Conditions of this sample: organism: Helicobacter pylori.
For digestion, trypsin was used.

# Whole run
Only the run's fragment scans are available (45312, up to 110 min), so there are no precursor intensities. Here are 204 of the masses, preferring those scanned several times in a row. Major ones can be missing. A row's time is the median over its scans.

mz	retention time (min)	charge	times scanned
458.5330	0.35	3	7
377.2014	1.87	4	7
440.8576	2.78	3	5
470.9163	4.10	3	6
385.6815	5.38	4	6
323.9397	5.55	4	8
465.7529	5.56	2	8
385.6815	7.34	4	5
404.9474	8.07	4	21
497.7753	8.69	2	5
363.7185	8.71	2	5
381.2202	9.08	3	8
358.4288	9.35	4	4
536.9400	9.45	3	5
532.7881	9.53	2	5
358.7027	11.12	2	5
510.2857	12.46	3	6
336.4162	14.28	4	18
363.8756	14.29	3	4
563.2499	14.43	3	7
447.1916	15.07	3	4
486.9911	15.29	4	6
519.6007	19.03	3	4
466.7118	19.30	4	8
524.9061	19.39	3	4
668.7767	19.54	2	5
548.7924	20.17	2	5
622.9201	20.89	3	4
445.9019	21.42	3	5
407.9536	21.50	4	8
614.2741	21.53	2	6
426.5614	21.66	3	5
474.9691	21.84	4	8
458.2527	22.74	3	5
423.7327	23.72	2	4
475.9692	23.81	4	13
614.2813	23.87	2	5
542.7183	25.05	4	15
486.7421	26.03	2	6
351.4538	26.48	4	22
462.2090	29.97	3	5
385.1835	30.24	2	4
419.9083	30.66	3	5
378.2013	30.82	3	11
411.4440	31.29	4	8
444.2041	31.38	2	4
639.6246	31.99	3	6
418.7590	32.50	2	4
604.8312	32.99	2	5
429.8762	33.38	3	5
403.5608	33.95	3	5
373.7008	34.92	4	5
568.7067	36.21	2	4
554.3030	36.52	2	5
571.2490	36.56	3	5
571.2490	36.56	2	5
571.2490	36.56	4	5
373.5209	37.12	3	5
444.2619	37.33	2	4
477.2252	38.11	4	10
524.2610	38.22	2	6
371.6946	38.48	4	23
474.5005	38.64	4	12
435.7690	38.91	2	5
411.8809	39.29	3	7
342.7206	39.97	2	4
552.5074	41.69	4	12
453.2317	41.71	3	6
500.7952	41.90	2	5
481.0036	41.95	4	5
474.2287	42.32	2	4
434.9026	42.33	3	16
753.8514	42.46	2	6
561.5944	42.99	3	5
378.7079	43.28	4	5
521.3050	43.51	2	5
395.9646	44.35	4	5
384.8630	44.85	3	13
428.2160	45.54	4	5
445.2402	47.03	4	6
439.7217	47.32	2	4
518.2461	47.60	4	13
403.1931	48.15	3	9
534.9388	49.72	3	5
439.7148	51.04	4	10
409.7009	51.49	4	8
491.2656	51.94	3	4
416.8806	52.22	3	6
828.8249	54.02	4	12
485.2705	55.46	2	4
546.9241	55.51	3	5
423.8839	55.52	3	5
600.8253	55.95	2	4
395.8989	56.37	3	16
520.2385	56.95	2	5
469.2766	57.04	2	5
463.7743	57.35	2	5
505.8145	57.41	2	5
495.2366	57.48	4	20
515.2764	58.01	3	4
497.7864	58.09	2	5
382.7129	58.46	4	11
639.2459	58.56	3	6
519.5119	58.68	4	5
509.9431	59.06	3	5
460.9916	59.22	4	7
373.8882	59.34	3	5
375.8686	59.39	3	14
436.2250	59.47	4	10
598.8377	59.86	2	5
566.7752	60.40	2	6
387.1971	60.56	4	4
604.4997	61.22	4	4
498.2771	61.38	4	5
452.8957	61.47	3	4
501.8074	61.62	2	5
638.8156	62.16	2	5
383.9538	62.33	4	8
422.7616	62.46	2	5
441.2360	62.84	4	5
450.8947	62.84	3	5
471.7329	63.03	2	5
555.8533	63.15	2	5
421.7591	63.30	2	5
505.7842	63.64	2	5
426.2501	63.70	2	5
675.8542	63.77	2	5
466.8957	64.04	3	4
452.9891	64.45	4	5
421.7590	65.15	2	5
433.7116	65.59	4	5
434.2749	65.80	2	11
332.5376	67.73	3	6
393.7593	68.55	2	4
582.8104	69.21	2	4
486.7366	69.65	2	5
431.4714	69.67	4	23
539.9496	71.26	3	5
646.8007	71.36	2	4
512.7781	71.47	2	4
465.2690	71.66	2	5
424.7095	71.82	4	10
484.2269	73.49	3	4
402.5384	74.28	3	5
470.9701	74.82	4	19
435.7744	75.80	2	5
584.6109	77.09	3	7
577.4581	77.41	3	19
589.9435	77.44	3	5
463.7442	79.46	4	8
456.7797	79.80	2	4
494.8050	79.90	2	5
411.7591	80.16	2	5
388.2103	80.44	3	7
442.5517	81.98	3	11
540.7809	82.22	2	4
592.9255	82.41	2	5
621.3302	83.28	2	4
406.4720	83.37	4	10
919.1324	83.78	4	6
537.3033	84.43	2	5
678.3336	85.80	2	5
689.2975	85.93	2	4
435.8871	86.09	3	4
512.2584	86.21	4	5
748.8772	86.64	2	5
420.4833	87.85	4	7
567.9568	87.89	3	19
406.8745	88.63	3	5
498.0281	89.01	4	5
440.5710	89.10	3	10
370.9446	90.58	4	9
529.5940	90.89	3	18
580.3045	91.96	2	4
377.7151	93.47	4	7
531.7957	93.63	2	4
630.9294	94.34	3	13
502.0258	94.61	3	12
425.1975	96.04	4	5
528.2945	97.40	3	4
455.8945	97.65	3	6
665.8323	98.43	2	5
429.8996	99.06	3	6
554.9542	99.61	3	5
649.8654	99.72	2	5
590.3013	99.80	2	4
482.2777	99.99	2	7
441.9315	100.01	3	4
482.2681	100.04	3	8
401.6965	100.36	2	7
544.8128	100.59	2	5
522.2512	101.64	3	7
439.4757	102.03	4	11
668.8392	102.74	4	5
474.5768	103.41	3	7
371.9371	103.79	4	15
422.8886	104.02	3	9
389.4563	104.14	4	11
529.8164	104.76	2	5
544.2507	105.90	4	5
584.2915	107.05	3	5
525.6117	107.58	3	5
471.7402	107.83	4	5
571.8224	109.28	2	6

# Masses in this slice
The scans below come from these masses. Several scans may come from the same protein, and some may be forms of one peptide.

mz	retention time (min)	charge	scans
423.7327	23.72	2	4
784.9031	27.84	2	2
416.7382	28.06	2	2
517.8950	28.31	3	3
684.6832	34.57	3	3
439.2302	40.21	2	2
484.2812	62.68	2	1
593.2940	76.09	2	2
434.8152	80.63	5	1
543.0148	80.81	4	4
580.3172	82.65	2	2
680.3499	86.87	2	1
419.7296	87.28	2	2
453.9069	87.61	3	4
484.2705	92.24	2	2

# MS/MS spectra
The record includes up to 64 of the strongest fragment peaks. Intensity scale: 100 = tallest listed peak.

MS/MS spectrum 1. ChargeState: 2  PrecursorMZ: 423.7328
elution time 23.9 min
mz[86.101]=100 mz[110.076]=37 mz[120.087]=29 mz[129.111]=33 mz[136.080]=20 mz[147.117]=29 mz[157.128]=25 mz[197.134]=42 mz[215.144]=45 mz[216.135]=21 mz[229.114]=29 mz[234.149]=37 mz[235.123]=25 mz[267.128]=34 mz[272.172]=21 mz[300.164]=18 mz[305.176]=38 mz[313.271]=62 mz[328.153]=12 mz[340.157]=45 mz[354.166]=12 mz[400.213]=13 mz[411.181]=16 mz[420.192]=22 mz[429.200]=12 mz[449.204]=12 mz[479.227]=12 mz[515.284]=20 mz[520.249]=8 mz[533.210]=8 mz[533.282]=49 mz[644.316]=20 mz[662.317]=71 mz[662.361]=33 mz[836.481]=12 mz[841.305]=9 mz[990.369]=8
Candidates: unknown

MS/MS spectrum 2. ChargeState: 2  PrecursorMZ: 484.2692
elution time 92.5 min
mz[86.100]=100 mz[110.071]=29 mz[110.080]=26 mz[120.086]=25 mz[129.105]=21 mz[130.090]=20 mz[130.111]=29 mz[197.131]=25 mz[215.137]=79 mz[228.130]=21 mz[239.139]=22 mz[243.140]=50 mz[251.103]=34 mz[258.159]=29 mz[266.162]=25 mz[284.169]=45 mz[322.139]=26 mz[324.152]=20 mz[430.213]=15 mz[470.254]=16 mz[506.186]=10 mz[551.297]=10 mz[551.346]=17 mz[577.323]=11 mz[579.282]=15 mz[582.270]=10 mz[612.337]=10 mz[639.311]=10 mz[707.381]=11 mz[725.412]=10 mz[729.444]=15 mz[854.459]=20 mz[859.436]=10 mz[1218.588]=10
Candidates: {"IEIAAWHK": "confident"}
Labelled peaks:
- 284.169: y(2)
- 470.254: y(3)
- 612.337: y(5)
- 725.412: y(6)
- 854.459: y(7)
- 243.140: b(2)
- 266.162: y(2)-H2O
- 215.137: a(2)
- 110.071: immonium H

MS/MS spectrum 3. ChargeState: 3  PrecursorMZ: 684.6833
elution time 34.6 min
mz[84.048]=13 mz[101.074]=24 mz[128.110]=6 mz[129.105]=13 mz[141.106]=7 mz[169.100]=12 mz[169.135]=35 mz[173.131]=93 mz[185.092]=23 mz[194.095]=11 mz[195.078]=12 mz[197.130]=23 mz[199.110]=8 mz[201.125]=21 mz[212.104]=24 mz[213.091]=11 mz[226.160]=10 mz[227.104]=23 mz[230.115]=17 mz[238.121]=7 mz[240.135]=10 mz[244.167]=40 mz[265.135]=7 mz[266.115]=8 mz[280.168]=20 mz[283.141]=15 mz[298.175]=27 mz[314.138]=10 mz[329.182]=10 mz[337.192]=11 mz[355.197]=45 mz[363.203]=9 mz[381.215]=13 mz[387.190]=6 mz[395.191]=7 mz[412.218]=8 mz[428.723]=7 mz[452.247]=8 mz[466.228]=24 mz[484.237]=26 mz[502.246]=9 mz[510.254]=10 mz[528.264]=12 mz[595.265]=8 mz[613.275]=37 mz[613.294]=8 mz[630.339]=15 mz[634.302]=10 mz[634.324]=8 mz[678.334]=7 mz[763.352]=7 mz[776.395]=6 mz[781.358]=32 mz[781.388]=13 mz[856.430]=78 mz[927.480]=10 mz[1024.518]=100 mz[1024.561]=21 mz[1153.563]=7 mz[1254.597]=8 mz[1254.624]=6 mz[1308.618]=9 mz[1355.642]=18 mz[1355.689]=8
Candidates: {"TVQTAPVTTEPAPEKEEPK": "confident"}
Labelled peaks:
- 244.167: y(2)
- 502.246: y(4)
- 630.339: y(5)
- 856.430: y(7)
- 428.723: y(7)++
- 927.480: y(8)
- 1024.518: y(9)
- 1153.563: y(10)
- 1254.624: y(11)
- 1355.689: y(12)
- 678.334: y(12)++
- 776.395: y(14)++
- 201.125: b(2)
- 329.182: b(3)
- 355.197: y(3)-H2O
- 412.218: b(4)-H2O
- 484.237: b(5)-NH3
- 173.131: a(2)
- 212.104: internal QT-H2O
- 227.104: internal EP
- 230.115: internal QT
- 298.175: internal PVT
- 395.191: internal EPAP
- 528.264: internal PVTTE

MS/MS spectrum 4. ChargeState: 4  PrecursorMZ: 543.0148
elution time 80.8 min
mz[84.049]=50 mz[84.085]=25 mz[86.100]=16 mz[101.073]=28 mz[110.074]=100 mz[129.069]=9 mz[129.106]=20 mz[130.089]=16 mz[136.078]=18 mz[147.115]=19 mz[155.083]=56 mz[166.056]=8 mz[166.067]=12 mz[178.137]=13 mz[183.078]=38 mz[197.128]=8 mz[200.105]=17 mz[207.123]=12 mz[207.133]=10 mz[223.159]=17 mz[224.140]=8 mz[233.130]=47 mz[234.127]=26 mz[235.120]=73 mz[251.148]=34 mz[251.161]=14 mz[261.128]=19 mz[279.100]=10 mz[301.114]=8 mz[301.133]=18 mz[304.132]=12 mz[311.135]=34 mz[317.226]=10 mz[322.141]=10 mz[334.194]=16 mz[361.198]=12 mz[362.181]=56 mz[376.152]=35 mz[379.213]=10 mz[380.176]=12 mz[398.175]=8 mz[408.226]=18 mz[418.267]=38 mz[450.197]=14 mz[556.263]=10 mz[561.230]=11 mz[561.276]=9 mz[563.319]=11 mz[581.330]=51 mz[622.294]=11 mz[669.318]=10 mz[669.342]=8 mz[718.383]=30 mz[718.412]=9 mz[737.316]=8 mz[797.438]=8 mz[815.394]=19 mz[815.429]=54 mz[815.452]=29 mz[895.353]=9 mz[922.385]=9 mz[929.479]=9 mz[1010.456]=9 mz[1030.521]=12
Candidates: {"EAQLHPYDGQTNPHYTGLK": "fairly confident"}
Labelled peaks:
- 147.115: y(1)
- 418.267: y(4)
- 581.330: y(5)
- 718.383: y(6)
- 815.452: y(7)
- 408.226: y(7)++
- 929.479: y(8)
- 1030.521: y(9)
- 130.089: y(1)-NH3
- 563.319: y(5)-H2O
- 797.438: y(7)-H2O
- 183.078: b(2)-H2O
- 311.135: b(3)-H2O
- 561.276: b(5)-H2O
- 301.114: internal DGQ
- 304.132: internal YTG-H2O
- 322.141: internal YTG
- 376.152: internal PYD
- 561.230: internal PYDGQ
- 136.078: immonium Y

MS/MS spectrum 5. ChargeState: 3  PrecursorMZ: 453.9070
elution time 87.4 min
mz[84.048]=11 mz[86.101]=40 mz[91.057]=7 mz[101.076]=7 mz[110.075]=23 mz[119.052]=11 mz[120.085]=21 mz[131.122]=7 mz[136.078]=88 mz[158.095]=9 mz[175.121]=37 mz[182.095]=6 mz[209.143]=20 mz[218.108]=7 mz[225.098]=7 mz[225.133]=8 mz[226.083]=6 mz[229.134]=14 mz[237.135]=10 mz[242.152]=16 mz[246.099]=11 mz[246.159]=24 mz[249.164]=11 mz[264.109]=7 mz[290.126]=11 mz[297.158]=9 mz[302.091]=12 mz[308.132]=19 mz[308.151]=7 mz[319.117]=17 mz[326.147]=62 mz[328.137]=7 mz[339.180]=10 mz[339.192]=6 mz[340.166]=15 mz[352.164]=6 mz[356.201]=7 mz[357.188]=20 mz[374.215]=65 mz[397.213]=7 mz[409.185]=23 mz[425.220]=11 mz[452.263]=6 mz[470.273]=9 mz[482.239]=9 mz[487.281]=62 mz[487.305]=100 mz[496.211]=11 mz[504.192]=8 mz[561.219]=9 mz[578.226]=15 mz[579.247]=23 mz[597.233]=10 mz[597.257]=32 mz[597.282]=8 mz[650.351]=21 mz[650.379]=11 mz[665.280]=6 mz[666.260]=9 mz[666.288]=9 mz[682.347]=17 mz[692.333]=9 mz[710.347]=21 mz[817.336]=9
Candidates: {"TSHVGDLYLQAR": "confident"}
Labelled peaks:
- 175.121: y(1)
- 246.159: y(2)
- 374.215: y(3)
- 487.305: y(4)
- 650.351: y(5)
- 326.147: b(3)
- 425.220: b(4)
- 482.239: b(5)
- 597.257: b(6)
- 710.347: b(7)
- 158.095: y(1)-NH3
- 229.134: y(2)-NH3
- 357.188: y(3)-NH3
- 470.273: y(4)-NH3
- 308.132: b(3)-H2O
- 579.247: b(6)-H2O
- 290.126: b(6)-H2O++
- 692.333: b(7)-H2O
- 209.143: internal HV-CO
- 225.098: internal SH
- 237.135: internal HV
- 242.152: internal LQ
- 409.185: internal HVGD
- 136.078: immonium Y

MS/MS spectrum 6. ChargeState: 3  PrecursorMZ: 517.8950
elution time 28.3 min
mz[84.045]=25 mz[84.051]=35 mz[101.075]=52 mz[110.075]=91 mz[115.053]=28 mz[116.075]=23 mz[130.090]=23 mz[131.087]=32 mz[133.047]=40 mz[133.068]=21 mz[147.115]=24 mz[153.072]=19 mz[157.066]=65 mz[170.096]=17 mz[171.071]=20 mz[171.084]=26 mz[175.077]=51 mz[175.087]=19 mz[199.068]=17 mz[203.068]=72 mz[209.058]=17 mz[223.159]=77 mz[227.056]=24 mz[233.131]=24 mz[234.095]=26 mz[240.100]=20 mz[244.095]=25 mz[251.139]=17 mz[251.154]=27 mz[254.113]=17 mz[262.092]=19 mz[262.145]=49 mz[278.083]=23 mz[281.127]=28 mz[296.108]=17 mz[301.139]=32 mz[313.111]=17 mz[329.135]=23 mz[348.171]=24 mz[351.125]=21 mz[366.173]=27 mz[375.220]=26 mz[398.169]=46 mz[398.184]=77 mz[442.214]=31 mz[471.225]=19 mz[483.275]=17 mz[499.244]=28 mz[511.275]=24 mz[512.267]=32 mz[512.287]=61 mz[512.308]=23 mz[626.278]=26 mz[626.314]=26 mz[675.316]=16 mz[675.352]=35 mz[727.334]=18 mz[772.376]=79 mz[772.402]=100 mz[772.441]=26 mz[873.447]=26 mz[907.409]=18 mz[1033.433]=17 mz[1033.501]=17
Candidates: {"SDQSTC(+57.02)TPYHIDK": "confident"}
Labelled peaks:
- 147.115: y(1)
- 262.145: y(2)
- 375.220: y(3)
- 512.287: y(4)
- 675.352: y(5)
- 772.402: y(6)
- 873.447: y(7)
- 1033.501: y(8)
- 675.316: y(11)++
- 203.068: b(2)
- 313.111: b(3)-H2O
- 84.045: immonium Q-NH3

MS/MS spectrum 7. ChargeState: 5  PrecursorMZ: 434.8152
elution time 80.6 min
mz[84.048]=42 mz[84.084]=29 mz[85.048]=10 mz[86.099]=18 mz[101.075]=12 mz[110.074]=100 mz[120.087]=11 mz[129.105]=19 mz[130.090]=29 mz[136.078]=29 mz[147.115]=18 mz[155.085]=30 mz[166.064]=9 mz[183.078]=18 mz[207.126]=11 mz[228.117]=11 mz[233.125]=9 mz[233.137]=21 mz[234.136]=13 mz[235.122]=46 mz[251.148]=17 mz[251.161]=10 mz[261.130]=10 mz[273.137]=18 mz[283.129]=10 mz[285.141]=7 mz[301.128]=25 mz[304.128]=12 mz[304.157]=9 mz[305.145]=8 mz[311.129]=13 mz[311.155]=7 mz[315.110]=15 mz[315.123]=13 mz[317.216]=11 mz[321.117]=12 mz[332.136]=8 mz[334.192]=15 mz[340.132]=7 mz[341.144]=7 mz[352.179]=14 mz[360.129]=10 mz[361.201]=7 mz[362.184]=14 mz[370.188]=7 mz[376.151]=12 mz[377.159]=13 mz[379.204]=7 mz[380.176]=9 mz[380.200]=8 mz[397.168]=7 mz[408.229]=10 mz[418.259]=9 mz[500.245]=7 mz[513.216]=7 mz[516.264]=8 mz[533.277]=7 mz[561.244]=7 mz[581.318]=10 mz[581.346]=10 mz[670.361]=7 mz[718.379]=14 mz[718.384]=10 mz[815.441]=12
Candidates: {"EAQLHPYDGQTNPHYTGLK as its M+1 isotope": "tentative", "EAQLHPYDGQTN(+0.98)PHYTGLK": "doubtful"}
Labelled peaks for the first candidate:
- 147.115: y(1)
- 317.216: y(3)
- 418.259: y(4)
- 718.384: y(6)
- 815.441: y(7)
- 408.229: y(7)++
- 183.078: b(2)-H2O
- 311.129: b(3)-H2O
- 561.244: b(10)-H2O++
- 86.099: immonium L/I
- 136.078: immonium Y

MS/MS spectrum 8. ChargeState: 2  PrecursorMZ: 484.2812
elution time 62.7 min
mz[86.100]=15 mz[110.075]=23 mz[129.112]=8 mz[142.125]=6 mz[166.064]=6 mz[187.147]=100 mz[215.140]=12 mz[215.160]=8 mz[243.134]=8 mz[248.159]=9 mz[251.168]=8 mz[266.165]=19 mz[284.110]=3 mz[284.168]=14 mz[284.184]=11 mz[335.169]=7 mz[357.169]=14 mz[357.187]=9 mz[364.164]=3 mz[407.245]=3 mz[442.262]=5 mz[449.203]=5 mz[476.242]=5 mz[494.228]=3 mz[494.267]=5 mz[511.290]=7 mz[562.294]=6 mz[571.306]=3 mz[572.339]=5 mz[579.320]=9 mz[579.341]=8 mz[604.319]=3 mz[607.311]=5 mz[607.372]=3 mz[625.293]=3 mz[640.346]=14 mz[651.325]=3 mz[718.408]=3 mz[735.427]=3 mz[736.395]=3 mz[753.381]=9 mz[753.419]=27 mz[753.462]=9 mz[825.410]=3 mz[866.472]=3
Candidates: {"TILENLHK": "confident"}
Labelled peaks:
- 284.168: y(2)
- 511.290: y(4)
- 640.346: y(5)
- 753.419: y(6)
- 215.140: b(2)
- 571.306: b(5)
- 494.267: y(4)-NH3
- 735.427: y(6)-H2O
- 736.395: y(6)-NH3
- 187.147: a(2)
- 243.134: internal LE

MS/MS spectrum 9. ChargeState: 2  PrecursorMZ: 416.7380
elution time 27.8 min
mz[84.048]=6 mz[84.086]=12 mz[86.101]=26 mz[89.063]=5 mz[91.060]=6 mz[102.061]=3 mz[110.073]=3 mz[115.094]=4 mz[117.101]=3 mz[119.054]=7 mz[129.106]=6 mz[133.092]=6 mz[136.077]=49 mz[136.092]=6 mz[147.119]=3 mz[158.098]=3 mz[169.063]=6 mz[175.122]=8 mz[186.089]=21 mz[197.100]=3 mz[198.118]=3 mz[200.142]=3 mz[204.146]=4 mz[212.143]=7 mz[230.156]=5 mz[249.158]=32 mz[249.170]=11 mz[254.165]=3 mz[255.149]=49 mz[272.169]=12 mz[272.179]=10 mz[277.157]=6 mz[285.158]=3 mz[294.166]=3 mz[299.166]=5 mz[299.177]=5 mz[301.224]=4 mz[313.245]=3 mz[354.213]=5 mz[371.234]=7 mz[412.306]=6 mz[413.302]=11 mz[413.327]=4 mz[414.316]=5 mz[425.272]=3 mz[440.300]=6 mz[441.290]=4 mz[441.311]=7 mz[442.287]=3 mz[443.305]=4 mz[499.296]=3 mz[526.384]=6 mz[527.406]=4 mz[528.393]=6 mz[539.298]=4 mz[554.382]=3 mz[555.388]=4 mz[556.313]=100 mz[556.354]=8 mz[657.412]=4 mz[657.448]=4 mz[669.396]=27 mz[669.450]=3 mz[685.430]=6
Candidates: {"YIGQVPR": "confident"}
Labelled peaks:
- 175.122: y(1)
- 272.169: y(2)
- 371.234: y(3)
- 499.296: y(4)
- 556.313: y(5)
- 669.396: y(6)
- 277.157: b(2)
- 255.149: y(2)-NH3
- 354.213: y(3)-NH3
- 539.298: y(5)-NH3
- 249.158: a(2)
- 299.166: internal IGQ
- 136.077: immonium Y

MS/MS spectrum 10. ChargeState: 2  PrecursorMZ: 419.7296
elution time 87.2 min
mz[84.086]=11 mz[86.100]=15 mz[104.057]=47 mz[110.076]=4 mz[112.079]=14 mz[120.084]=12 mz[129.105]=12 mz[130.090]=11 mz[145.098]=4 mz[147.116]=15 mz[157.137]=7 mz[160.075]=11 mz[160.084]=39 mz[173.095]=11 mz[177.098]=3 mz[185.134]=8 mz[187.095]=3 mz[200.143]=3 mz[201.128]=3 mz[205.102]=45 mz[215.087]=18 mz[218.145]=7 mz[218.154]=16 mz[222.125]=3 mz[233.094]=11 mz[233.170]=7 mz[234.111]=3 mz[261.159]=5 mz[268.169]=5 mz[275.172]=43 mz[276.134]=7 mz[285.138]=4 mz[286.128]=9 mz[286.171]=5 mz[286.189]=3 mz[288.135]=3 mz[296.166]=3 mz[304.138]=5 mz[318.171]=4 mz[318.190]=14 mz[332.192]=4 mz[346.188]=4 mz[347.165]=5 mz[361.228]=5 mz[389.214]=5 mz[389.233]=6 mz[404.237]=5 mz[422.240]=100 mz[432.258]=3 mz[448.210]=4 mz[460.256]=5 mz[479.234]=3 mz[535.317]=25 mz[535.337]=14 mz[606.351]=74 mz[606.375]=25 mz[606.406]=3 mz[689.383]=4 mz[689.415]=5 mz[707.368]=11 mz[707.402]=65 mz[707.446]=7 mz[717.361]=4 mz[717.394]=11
Candidates: {"MTAIFGAK": "confident"}
Labelled peaks:
- 147.116: y(1)
- 218.154: y(2)
- 275.172: y(3)
- 422.240: y(4)
- 535.317: y(5)
- 268.169: y(5)++
- 606.351: y(6)
- 707.402: y(7)
- 233.094: b(2)
- 304.138: b(3)
- 215.087: b(2)-H2O
- 205.102: a(2)
- 276.134: a(3)
- 261.159: internal IF
- 120.084: immonium F

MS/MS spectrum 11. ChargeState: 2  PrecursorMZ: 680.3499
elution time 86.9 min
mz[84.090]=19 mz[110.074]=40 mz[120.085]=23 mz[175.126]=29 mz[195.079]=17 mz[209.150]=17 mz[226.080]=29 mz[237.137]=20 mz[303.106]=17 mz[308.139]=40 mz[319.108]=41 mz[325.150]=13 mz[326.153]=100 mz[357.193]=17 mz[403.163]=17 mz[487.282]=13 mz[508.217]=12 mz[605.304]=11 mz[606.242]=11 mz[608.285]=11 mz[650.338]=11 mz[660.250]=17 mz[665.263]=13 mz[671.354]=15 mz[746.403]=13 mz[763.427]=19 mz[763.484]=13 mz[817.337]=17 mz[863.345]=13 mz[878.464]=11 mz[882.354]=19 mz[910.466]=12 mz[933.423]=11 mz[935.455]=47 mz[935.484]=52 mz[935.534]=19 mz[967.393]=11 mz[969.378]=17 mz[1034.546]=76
Candidates: {"TSHVGDLYLQAR": "fairly confident"}
Labelled peaks:
- 878.464: y(7)
- 935.484: y(8)
- 1034.546: y(9)
- 357.193: y(3)-NH3
- 308.139: b(3)-H2O
- 671.354: p-H2O++
- 110.074: immonium H

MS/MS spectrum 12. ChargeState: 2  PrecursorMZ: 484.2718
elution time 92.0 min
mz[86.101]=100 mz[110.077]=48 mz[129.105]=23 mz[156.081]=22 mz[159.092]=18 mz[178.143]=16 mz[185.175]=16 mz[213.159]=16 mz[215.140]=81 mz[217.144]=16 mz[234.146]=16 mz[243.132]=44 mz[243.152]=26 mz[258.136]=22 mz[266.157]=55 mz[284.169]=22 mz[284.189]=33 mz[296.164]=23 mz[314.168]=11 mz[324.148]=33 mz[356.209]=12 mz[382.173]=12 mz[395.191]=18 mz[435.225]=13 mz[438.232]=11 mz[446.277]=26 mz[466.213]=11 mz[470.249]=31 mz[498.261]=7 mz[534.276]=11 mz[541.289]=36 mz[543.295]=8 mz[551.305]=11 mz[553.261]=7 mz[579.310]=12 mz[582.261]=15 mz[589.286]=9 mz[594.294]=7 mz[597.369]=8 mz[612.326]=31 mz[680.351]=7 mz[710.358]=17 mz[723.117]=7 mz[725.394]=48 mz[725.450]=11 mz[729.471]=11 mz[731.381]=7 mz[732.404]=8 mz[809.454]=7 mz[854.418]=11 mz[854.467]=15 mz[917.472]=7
The same precursor as scan 2. The peaks in common include that scan's b(2), y(2), y(3), y(5) and y(7).
Candidates: {"IEIAAWHK": "confident"}
Labelled peaks:
- 284.169: y(2)
- 470.249: y(3)
- 541.289: y(4)
- 612.326: y(5)
- 854.467: y(7)
- 243.132: b(2)
- 215.140: a(2)
- 314.168: internal EIA
- 159.092: immonium W

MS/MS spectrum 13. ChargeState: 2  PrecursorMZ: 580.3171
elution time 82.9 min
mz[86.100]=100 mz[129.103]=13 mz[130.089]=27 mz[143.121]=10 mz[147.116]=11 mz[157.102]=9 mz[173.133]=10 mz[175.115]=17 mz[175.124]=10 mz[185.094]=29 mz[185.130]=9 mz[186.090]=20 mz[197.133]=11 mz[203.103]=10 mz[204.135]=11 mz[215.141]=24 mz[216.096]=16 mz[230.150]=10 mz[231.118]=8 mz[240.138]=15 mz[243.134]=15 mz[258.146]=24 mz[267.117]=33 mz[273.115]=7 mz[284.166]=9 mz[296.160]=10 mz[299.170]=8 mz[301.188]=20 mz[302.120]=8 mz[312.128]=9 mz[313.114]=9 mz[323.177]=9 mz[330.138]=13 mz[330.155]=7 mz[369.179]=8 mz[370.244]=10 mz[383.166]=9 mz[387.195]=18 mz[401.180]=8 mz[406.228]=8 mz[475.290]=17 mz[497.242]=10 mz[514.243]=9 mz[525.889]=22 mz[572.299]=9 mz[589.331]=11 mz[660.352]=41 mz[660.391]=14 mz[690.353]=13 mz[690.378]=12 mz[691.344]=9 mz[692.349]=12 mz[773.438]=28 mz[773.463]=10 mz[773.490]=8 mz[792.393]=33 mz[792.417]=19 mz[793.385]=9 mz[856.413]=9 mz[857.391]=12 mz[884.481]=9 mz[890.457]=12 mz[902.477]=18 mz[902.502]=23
Candidates: {"SGIELANSQIK": "fairly confident"}
Labelled peaks:
- 147.116: y(1)
- 475.290: y(4)
- 589.331: y(5)
- 773.463: y(7)
- 902.502: y(8)
- 258.146: b(3)
- 387.195: b(4)
- 129.103: y(1)-H2O
- 130.089: y(1)-NH3
- 572.299: y(5)-NH3
- 884.481: y(8)-H2O
- 240.138: b(3)-H2O
- 369.179: b(4)-H2O
- 230.150: a(3)
- 86.100: immonium L/I

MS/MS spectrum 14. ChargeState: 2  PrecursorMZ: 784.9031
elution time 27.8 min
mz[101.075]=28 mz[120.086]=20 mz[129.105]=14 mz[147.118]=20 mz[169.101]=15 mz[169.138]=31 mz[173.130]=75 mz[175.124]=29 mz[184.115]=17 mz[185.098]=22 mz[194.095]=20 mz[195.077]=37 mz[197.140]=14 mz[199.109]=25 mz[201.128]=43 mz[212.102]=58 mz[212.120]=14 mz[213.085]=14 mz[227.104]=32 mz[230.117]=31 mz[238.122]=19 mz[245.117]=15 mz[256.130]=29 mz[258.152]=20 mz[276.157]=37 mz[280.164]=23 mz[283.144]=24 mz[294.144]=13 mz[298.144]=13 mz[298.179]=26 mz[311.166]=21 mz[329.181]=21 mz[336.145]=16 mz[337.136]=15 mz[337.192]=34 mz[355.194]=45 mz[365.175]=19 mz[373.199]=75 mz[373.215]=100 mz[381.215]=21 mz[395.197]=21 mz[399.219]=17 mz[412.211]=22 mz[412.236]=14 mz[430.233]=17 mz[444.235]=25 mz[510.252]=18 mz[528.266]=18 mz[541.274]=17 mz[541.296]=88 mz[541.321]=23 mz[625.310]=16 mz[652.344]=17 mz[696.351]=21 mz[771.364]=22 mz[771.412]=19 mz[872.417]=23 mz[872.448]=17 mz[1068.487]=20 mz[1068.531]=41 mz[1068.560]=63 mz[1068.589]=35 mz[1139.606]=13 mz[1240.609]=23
Against scan 3, the neutral mass is about 483.24 Da lighter. Recurring here: that scan's b(2) and b(3). Moved by the same mass: scan 3's y(12) to 872.448 (y(8) here).
Candidates: {"TVQTAPVTTEPAPEK": "confident"}
Labelled peaks:
- 276.157: y(2)
- 373.215: y(3)
- 541.296: y(5)
- 872.448: y(8)
- 1068.560: y(10)
- 1139.606: y(11)
- 201.128: b(2)
- 329.181: b(3)
- 430.233: b(4)
- 258.152: y(2)-H2O
- 355.194: y(3)-H2O
- 652.344: y(6)-H2O
- 311.166: b(3)-H2O
- 412.211: b(4)-H2O
- 173.130: a(2)
- 298.144: internal EPA
- 298.179: internal PVT
- 395.197: internal EPAP

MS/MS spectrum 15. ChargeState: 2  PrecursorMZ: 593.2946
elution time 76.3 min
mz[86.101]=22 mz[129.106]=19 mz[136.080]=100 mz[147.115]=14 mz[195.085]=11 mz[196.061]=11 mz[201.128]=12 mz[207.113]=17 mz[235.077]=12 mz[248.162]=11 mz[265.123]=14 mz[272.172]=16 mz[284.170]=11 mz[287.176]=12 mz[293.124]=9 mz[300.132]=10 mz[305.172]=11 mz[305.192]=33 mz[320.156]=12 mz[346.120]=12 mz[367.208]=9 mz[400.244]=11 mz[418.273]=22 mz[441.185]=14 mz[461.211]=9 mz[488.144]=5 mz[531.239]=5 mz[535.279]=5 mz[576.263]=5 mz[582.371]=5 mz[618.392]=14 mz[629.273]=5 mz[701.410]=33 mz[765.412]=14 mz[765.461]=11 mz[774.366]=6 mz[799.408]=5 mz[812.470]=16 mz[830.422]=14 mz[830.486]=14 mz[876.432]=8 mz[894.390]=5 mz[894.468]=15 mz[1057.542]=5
Candidates: {"GAYEM(+15.99)SLIGTK": "confident"}
Labelled peaks:
- 147.115: y(1)
- 248.162: y(2)
- 305.192: y(3)
- 418.273: y(4)
- 618.392: y(6)
- 765.412: y(7)
- 894.468: y(8)
- 1057.542: y(9)
- 287.176: y(3)-H2O
- 136.080: immonium Y

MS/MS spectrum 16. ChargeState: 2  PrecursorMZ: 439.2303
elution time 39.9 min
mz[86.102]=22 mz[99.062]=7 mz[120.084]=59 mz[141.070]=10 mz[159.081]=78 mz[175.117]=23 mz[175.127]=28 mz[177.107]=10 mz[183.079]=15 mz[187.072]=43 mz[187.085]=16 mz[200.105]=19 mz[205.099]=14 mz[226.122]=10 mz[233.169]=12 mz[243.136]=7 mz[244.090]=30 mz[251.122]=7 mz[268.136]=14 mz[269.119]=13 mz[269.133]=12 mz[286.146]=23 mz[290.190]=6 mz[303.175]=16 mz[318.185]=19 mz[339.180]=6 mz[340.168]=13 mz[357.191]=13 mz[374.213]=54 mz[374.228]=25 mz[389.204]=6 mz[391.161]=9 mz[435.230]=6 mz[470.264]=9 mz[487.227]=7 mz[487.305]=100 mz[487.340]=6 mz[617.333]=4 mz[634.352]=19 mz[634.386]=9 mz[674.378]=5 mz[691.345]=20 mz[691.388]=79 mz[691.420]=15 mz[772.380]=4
Candidates: {"DAGFIAQR": "confident"}
Labelled peaks:
- 175.117: y(1)
- 303.175: y(2)
- 374.213: y(3)
- 487.305: y(4)
- 691.388: y(6)
- 187.072: b(2)
- 244.090: b(3)
- 391.161: b(4)
- 286.146: y(2)-NH3
- 357.191: y(3)-NH3
- 470.264: y(4)-NH3
- 617.333: y(5)-NH3

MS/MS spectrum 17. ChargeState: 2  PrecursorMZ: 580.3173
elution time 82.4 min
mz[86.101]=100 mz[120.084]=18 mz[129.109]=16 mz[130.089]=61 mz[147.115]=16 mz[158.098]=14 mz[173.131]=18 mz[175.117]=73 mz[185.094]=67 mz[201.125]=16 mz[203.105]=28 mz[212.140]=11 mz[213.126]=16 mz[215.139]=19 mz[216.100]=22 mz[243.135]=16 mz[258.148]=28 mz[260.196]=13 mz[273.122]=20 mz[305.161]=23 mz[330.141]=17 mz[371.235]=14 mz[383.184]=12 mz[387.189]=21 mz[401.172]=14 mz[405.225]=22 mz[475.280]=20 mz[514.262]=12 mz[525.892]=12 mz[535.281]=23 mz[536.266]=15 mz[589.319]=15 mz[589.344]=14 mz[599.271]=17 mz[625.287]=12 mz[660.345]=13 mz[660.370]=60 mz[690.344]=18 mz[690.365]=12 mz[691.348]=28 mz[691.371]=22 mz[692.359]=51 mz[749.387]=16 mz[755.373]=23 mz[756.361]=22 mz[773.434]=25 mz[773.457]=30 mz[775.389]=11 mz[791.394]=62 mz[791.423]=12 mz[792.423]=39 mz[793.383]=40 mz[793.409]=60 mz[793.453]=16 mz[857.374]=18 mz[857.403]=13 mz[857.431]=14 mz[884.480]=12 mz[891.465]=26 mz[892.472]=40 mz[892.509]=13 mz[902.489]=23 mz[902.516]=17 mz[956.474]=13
The same precursor as scan 13. Recurring here: that scan's b(3), b(4), y(1), y(4), y(5), y(7) and y(8).
Candidates: {"SGIELANSQIK": "confident"}
Labelled peaks:
- 147.115: y(1)
- 260.196: y(2)
- 475.280: y(4)
- 589.319: y(5)
- 660.370: y(6)
- 773.457: y(7)
- 902.489: y(8)
- 258.148: b(3)
- 387.189: b(4)
- 371.235: y(3)-NH3
- 884.480: y(8)-H2O

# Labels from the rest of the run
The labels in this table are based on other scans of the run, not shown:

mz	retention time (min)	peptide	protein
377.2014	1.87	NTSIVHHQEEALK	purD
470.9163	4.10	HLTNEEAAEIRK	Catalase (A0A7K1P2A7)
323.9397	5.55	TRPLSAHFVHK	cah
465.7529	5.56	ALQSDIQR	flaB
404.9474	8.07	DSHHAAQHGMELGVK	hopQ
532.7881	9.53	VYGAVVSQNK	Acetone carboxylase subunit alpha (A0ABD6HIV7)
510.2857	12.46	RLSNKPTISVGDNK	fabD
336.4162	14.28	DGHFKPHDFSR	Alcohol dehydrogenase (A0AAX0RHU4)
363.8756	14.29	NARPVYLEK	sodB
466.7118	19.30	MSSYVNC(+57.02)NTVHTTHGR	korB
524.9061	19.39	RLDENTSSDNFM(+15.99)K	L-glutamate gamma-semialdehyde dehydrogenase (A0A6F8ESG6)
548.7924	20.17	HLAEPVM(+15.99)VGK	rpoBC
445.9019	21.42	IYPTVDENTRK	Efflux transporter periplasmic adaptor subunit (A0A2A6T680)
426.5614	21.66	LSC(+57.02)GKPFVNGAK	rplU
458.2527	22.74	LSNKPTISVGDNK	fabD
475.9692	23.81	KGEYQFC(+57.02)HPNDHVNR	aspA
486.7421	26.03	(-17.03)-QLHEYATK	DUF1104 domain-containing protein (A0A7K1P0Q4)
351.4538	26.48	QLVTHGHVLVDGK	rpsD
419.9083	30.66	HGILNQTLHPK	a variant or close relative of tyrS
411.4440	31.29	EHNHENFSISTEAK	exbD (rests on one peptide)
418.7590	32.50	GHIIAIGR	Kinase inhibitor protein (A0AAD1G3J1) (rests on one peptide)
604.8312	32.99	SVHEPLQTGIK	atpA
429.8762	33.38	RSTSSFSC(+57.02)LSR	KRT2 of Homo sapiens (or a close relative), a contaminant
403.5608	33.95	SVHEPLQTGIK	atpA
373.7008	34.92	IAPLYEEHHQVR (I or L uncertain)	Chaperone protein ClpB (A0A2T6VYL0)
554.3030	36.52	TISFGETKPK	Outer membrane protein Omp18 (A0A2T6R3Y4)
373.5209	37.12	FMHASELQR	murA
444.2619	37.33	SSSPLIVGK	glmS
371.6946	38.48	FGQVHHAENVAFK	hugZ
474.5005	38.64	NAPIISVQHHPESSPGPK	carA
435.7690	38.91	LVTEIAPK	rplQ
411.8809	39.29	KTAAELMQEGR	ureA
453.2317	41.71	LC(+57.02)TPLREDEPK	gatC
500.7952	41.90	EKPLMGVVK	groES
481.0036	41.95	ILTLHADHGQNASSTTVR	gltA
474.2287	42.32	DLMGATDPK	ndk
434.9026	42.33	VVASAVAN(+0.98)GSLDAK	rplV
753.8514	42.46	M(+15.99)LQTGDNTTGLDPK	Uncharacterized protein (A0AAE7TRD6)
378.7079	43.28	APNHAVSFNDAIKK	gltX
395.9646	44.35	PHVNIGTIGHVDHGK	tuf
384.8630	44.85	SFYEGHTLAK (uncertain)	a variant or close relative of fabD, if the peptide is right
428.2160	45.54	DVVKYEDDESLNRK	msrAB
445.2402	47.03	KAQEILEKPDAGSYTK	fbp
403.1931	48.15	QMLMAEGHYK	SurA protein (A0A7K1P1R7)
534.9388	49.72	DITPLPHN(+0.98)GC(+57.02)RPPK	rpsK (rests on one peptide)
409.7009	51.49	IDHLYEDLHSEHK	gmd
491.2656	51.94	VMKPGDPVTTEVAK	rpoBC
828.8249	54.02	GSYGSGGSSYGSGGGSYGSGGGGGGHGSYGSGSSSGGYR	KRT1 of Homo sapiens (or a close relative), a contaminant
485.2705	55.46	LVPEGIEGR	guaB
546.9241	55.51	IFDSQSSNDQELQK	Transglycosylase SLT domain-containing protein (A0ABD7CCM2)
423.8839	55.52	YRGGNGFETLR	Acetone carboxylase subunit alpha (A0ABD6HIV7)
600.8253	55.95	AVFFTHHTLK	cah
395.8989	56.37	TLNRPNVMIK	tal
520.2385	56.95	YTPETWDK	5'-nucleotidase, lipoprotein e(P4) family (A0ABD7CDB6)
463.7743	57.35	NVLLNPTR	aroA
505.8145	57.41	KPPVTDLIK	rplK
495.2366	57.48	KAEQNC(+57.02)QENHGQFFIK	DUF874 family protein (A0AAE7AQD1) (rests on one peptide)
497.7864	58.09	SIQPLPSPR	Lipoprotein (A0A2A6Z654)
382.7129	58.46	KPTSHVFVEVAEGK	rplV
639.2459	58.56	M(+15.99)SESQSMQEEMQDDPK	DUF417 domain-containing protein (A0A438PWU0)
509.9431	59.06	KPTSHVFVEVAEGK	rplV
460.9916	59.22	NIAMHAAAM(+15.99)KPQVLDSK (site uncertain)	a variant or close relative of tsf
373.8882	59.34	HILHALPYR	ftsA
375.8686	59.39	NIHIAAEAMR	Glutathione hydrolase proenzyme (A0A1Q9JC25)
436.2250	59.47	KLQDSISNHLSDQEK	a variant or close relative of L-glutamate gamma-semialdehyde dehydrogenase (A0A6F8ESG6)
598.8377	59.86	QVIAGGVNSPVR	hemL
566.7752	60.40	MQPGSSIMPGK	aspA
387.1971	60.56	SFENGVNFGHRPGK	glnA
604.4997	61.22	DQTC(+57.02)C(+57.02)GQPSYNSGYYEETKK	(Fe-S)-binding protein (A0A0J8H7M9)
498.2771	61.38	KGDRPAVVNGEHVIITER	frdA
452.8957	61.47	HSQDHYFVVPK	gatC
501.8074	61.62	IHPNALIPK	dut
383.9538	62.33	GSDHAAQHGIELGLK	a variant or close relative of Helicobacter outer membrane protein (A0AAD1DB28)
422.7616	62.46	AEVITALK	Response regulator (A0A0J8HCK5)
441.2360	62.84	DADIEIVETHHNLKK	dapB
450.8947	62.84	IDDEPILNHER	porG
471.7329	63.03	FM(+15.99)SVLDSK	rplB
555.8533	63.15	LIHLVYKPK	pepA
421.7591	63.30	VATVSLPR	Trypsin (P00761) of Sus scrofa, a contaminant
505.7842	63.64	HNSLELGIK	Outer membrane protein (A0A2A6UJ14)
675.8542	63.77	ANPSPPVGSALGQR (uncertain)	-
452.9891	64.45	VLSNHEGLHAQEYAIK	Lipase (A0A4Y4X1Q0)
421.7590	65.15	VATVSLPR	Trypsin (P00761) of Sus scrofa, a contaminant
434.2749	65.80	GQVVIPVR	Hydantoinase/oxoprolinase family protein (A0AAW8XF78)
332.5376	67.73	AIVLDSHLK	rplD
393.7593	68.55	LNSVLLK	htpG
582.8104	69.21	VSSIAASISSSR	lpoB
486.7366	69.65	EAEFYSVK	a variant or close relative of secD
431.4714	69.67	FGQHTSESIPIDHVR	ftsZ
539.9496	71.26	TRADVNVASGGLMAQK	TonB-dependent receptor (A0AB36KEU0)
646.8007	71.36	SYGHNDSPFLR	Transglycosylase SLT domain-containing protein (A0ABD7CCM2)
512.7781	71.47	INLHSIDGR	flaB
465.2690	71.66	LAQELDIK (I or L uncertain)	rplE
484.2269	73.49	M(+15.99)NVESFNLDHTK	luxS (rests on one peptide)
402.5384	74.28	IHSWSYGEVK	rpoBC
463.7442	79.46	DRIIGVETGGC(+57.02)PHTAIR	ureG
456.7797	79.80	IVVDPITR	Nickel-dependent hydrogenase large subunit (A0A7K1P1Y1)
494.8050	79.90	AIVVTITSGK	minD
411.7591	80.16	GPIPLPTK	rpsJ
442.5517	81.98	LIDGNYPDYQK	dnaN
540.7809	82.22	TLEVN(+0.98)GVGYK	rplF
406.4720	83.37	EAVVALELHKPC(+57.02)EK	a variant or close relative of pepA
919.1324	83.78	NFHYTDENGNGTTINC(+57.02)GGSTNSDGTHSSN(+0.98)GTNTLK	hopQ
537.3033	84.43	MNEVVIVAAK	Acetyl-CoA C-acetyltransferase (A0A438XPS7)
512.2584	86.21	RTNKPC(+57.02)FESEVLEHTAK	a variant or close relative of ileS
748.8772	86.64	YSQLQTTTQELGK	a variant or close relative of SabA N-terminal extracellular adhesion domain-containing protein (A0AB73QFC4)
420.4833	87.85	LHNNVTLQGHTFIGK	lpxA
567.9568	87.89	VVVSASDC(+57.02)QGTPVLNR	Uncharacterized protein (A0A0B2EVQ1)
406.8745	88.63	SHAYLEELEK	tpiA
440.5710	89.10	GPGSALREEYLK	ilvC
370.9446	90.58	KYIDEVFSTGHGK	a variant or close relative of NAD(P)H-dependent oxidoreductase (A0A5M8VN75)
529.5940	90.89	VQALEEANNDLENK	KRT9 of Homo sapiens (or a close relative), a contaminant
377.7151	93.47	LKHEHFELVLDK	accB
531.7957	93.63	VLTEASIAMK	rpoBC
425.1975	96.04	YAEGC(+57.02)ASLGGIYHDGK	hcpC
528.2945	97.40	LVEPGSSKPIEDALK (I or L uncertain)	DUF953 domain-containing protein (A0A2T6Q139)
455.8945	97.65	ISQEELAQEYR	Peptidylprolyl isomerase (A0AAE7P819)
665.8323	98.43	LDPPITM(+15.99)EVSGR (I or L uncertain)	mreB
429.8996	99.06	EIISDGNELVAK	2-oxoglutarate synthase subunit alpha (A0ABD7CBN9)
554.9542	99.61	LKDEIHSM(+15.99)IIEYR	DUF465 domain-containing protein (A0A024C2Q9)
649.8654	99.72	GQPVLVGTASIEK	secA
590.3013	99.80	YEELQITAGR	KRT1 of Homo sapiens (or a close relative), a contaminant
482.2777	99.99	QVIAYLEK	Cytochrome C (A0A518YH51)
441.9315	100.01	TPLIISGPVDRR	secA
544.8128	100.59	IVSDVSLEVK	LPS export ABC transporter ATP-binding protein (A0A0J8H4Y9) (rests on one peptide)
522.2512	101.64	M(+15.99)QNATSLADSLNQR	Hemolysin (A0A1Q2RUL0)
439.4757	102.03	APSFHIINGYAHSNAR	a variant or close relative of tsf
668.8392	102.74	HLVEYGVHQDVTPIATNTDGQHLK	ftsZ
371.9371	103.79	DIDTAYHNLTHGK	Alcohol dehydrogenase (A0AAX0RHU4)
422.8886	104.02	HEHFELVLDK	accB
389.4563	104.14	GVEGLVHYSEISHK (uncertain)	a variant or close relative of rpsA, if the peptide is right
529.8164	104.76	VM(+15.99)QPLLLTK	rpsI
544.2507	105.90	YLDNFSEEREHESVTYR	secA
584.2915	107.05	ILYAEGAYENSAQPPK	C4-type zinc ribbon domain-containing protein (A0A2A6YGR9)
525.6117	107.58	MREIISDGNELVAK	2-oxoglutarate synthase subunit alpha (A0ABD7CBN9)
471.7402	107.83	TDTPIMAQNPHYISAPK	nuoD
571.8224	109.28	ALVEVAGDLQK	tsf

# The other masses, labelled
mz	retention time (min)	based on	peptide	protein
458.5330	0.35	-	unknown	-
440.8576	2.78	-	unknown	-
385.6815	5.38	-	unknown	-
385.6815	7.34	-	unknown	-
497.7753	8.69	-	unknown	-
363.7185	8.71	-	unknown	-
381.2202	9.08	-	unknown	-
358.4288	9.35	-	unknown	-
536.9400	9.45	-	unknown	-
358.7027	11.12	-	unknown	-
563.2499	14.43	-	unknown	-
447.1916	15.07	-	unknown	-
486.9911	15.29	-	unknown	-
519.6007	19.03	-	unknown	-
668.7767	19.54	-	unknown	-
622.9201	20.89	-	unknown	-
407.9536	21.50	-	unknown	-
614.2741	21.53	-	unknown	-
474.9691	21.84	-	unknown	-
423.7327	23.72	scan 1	unknown	-
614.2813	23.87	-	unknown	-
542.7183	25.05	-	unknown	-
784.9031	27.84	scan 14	TVQTAPVTTEPAPEK	Outer membrane protein Omp18 (A0A2T6R3Y4)
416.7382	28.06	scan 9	YIGQVPR	Nickel-dependent hydrogenase large subunit (A0A7K1P1Y1)
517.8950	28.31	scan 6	SDQSTC(+57.02)TPYHIDK	a variant or close relative of Nickel-dependent hydrogenase large subunit (A0A7K1P1Y1)
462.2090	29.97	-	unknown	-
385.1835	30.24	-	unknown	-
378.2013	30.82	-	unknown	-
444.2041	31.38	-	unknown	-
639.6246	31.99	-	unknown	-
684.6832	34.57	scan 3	TVQTAPVTTEPAPEKEEPK	Outer membrane protein Omp18 (A0A2T6R3Y4)
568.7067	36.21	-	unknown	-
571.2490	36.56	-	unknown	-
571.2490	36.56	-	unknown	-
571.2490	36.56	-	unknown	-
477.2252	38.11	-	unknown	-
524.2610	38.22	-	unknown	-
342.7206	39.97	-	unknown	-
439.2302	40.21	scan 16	DAGFIAQR	Nickel-dependent hydrogenase large subunit (A0A7K1P1Y1)
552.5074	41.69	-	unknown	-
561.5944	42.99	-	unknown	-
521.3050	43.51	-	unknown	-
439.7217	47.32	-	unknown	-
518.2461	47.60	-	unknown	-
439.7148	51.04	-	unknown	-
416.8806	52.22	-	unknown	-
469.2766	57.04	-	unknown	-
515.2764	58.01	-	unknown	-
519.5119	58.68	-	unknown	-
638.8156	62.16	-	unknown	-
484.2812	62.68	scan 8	TILENLHK	a variant or close relative of Uncharacterized protein (A0A7K1NYV7)
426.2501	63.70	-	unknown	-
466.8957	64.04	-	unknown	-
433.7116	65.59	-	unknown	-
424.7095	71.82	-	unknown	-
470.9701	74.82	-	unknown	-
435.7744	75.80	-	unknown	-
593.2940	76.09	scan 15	GAYEM(+15.99)SLIGTK	Nickel-dependent hydrogenase large subunit (A0A7K1P1Y1)
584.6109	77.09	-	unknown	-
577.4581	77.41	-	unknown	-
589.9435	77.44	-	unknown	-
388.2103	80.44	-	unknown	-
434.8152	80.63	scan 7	EAQLHPYDGQTNPHYTGLK as its M+1 isotope (uncertain)	Nickel-dependent hydrogenase large subunit (A0A7K1P1Y1), if the peptide is right
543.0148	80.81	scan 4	EAQLHPYDGQTNPHYTGLK	Nickel-dependent hydrogenase large subunit (A0A7K1P1Y1)
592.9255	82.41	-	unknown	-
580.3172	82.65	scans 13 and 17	SGIELANSQIK	DUF874 family protein (A0AB73S9Z9)
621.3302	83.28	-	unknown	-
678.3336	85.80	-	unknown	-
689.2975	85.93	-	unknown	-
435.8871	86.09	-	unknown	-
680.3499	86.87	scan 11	TSHVGDLYLQAR	DnaJ domain-containing protein (A0ABD7CBY8)
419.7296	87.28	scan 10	MTAIFGAK	Nickel-dependent hydrogenase large subunit (A0A7K1P1Y1)
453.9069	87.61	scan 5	TSHVGDLYLQAR	DnaJ domain-containing protein (A0ABD7CBY8)
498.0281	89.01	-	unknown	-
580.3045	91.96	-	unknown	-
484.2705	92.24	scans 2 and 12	IEIAAWHK	a variant or close relative of DnaJ domain-containing protein (A0ABD7CBY8)
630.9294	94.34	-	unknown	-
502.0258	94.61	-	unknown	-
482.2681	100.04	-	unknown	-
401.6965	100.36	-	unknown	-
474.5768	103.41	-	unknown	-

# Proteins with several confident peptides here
- Scans 2, 5, 11 and 12: 2 peptides of DnaJ domain-containing protein (HGK51_02150, A0ABD7CBY8) or of its close relatives.
- Scans 3 and 14: 2 peptides of Outer membrane protein Omp18 (HK440_06255, A0A2T6R3Y4). These scans cover residues 36-54 of its 179 residues.
- Scans 4, 6, 9, 10, 15 and 16: 6 peptides of Nickel-dependent hydrogenase large subunit (F7218_07490, A0A7K1P1Y1) or of its close relatives. Scan 7 may belong here too.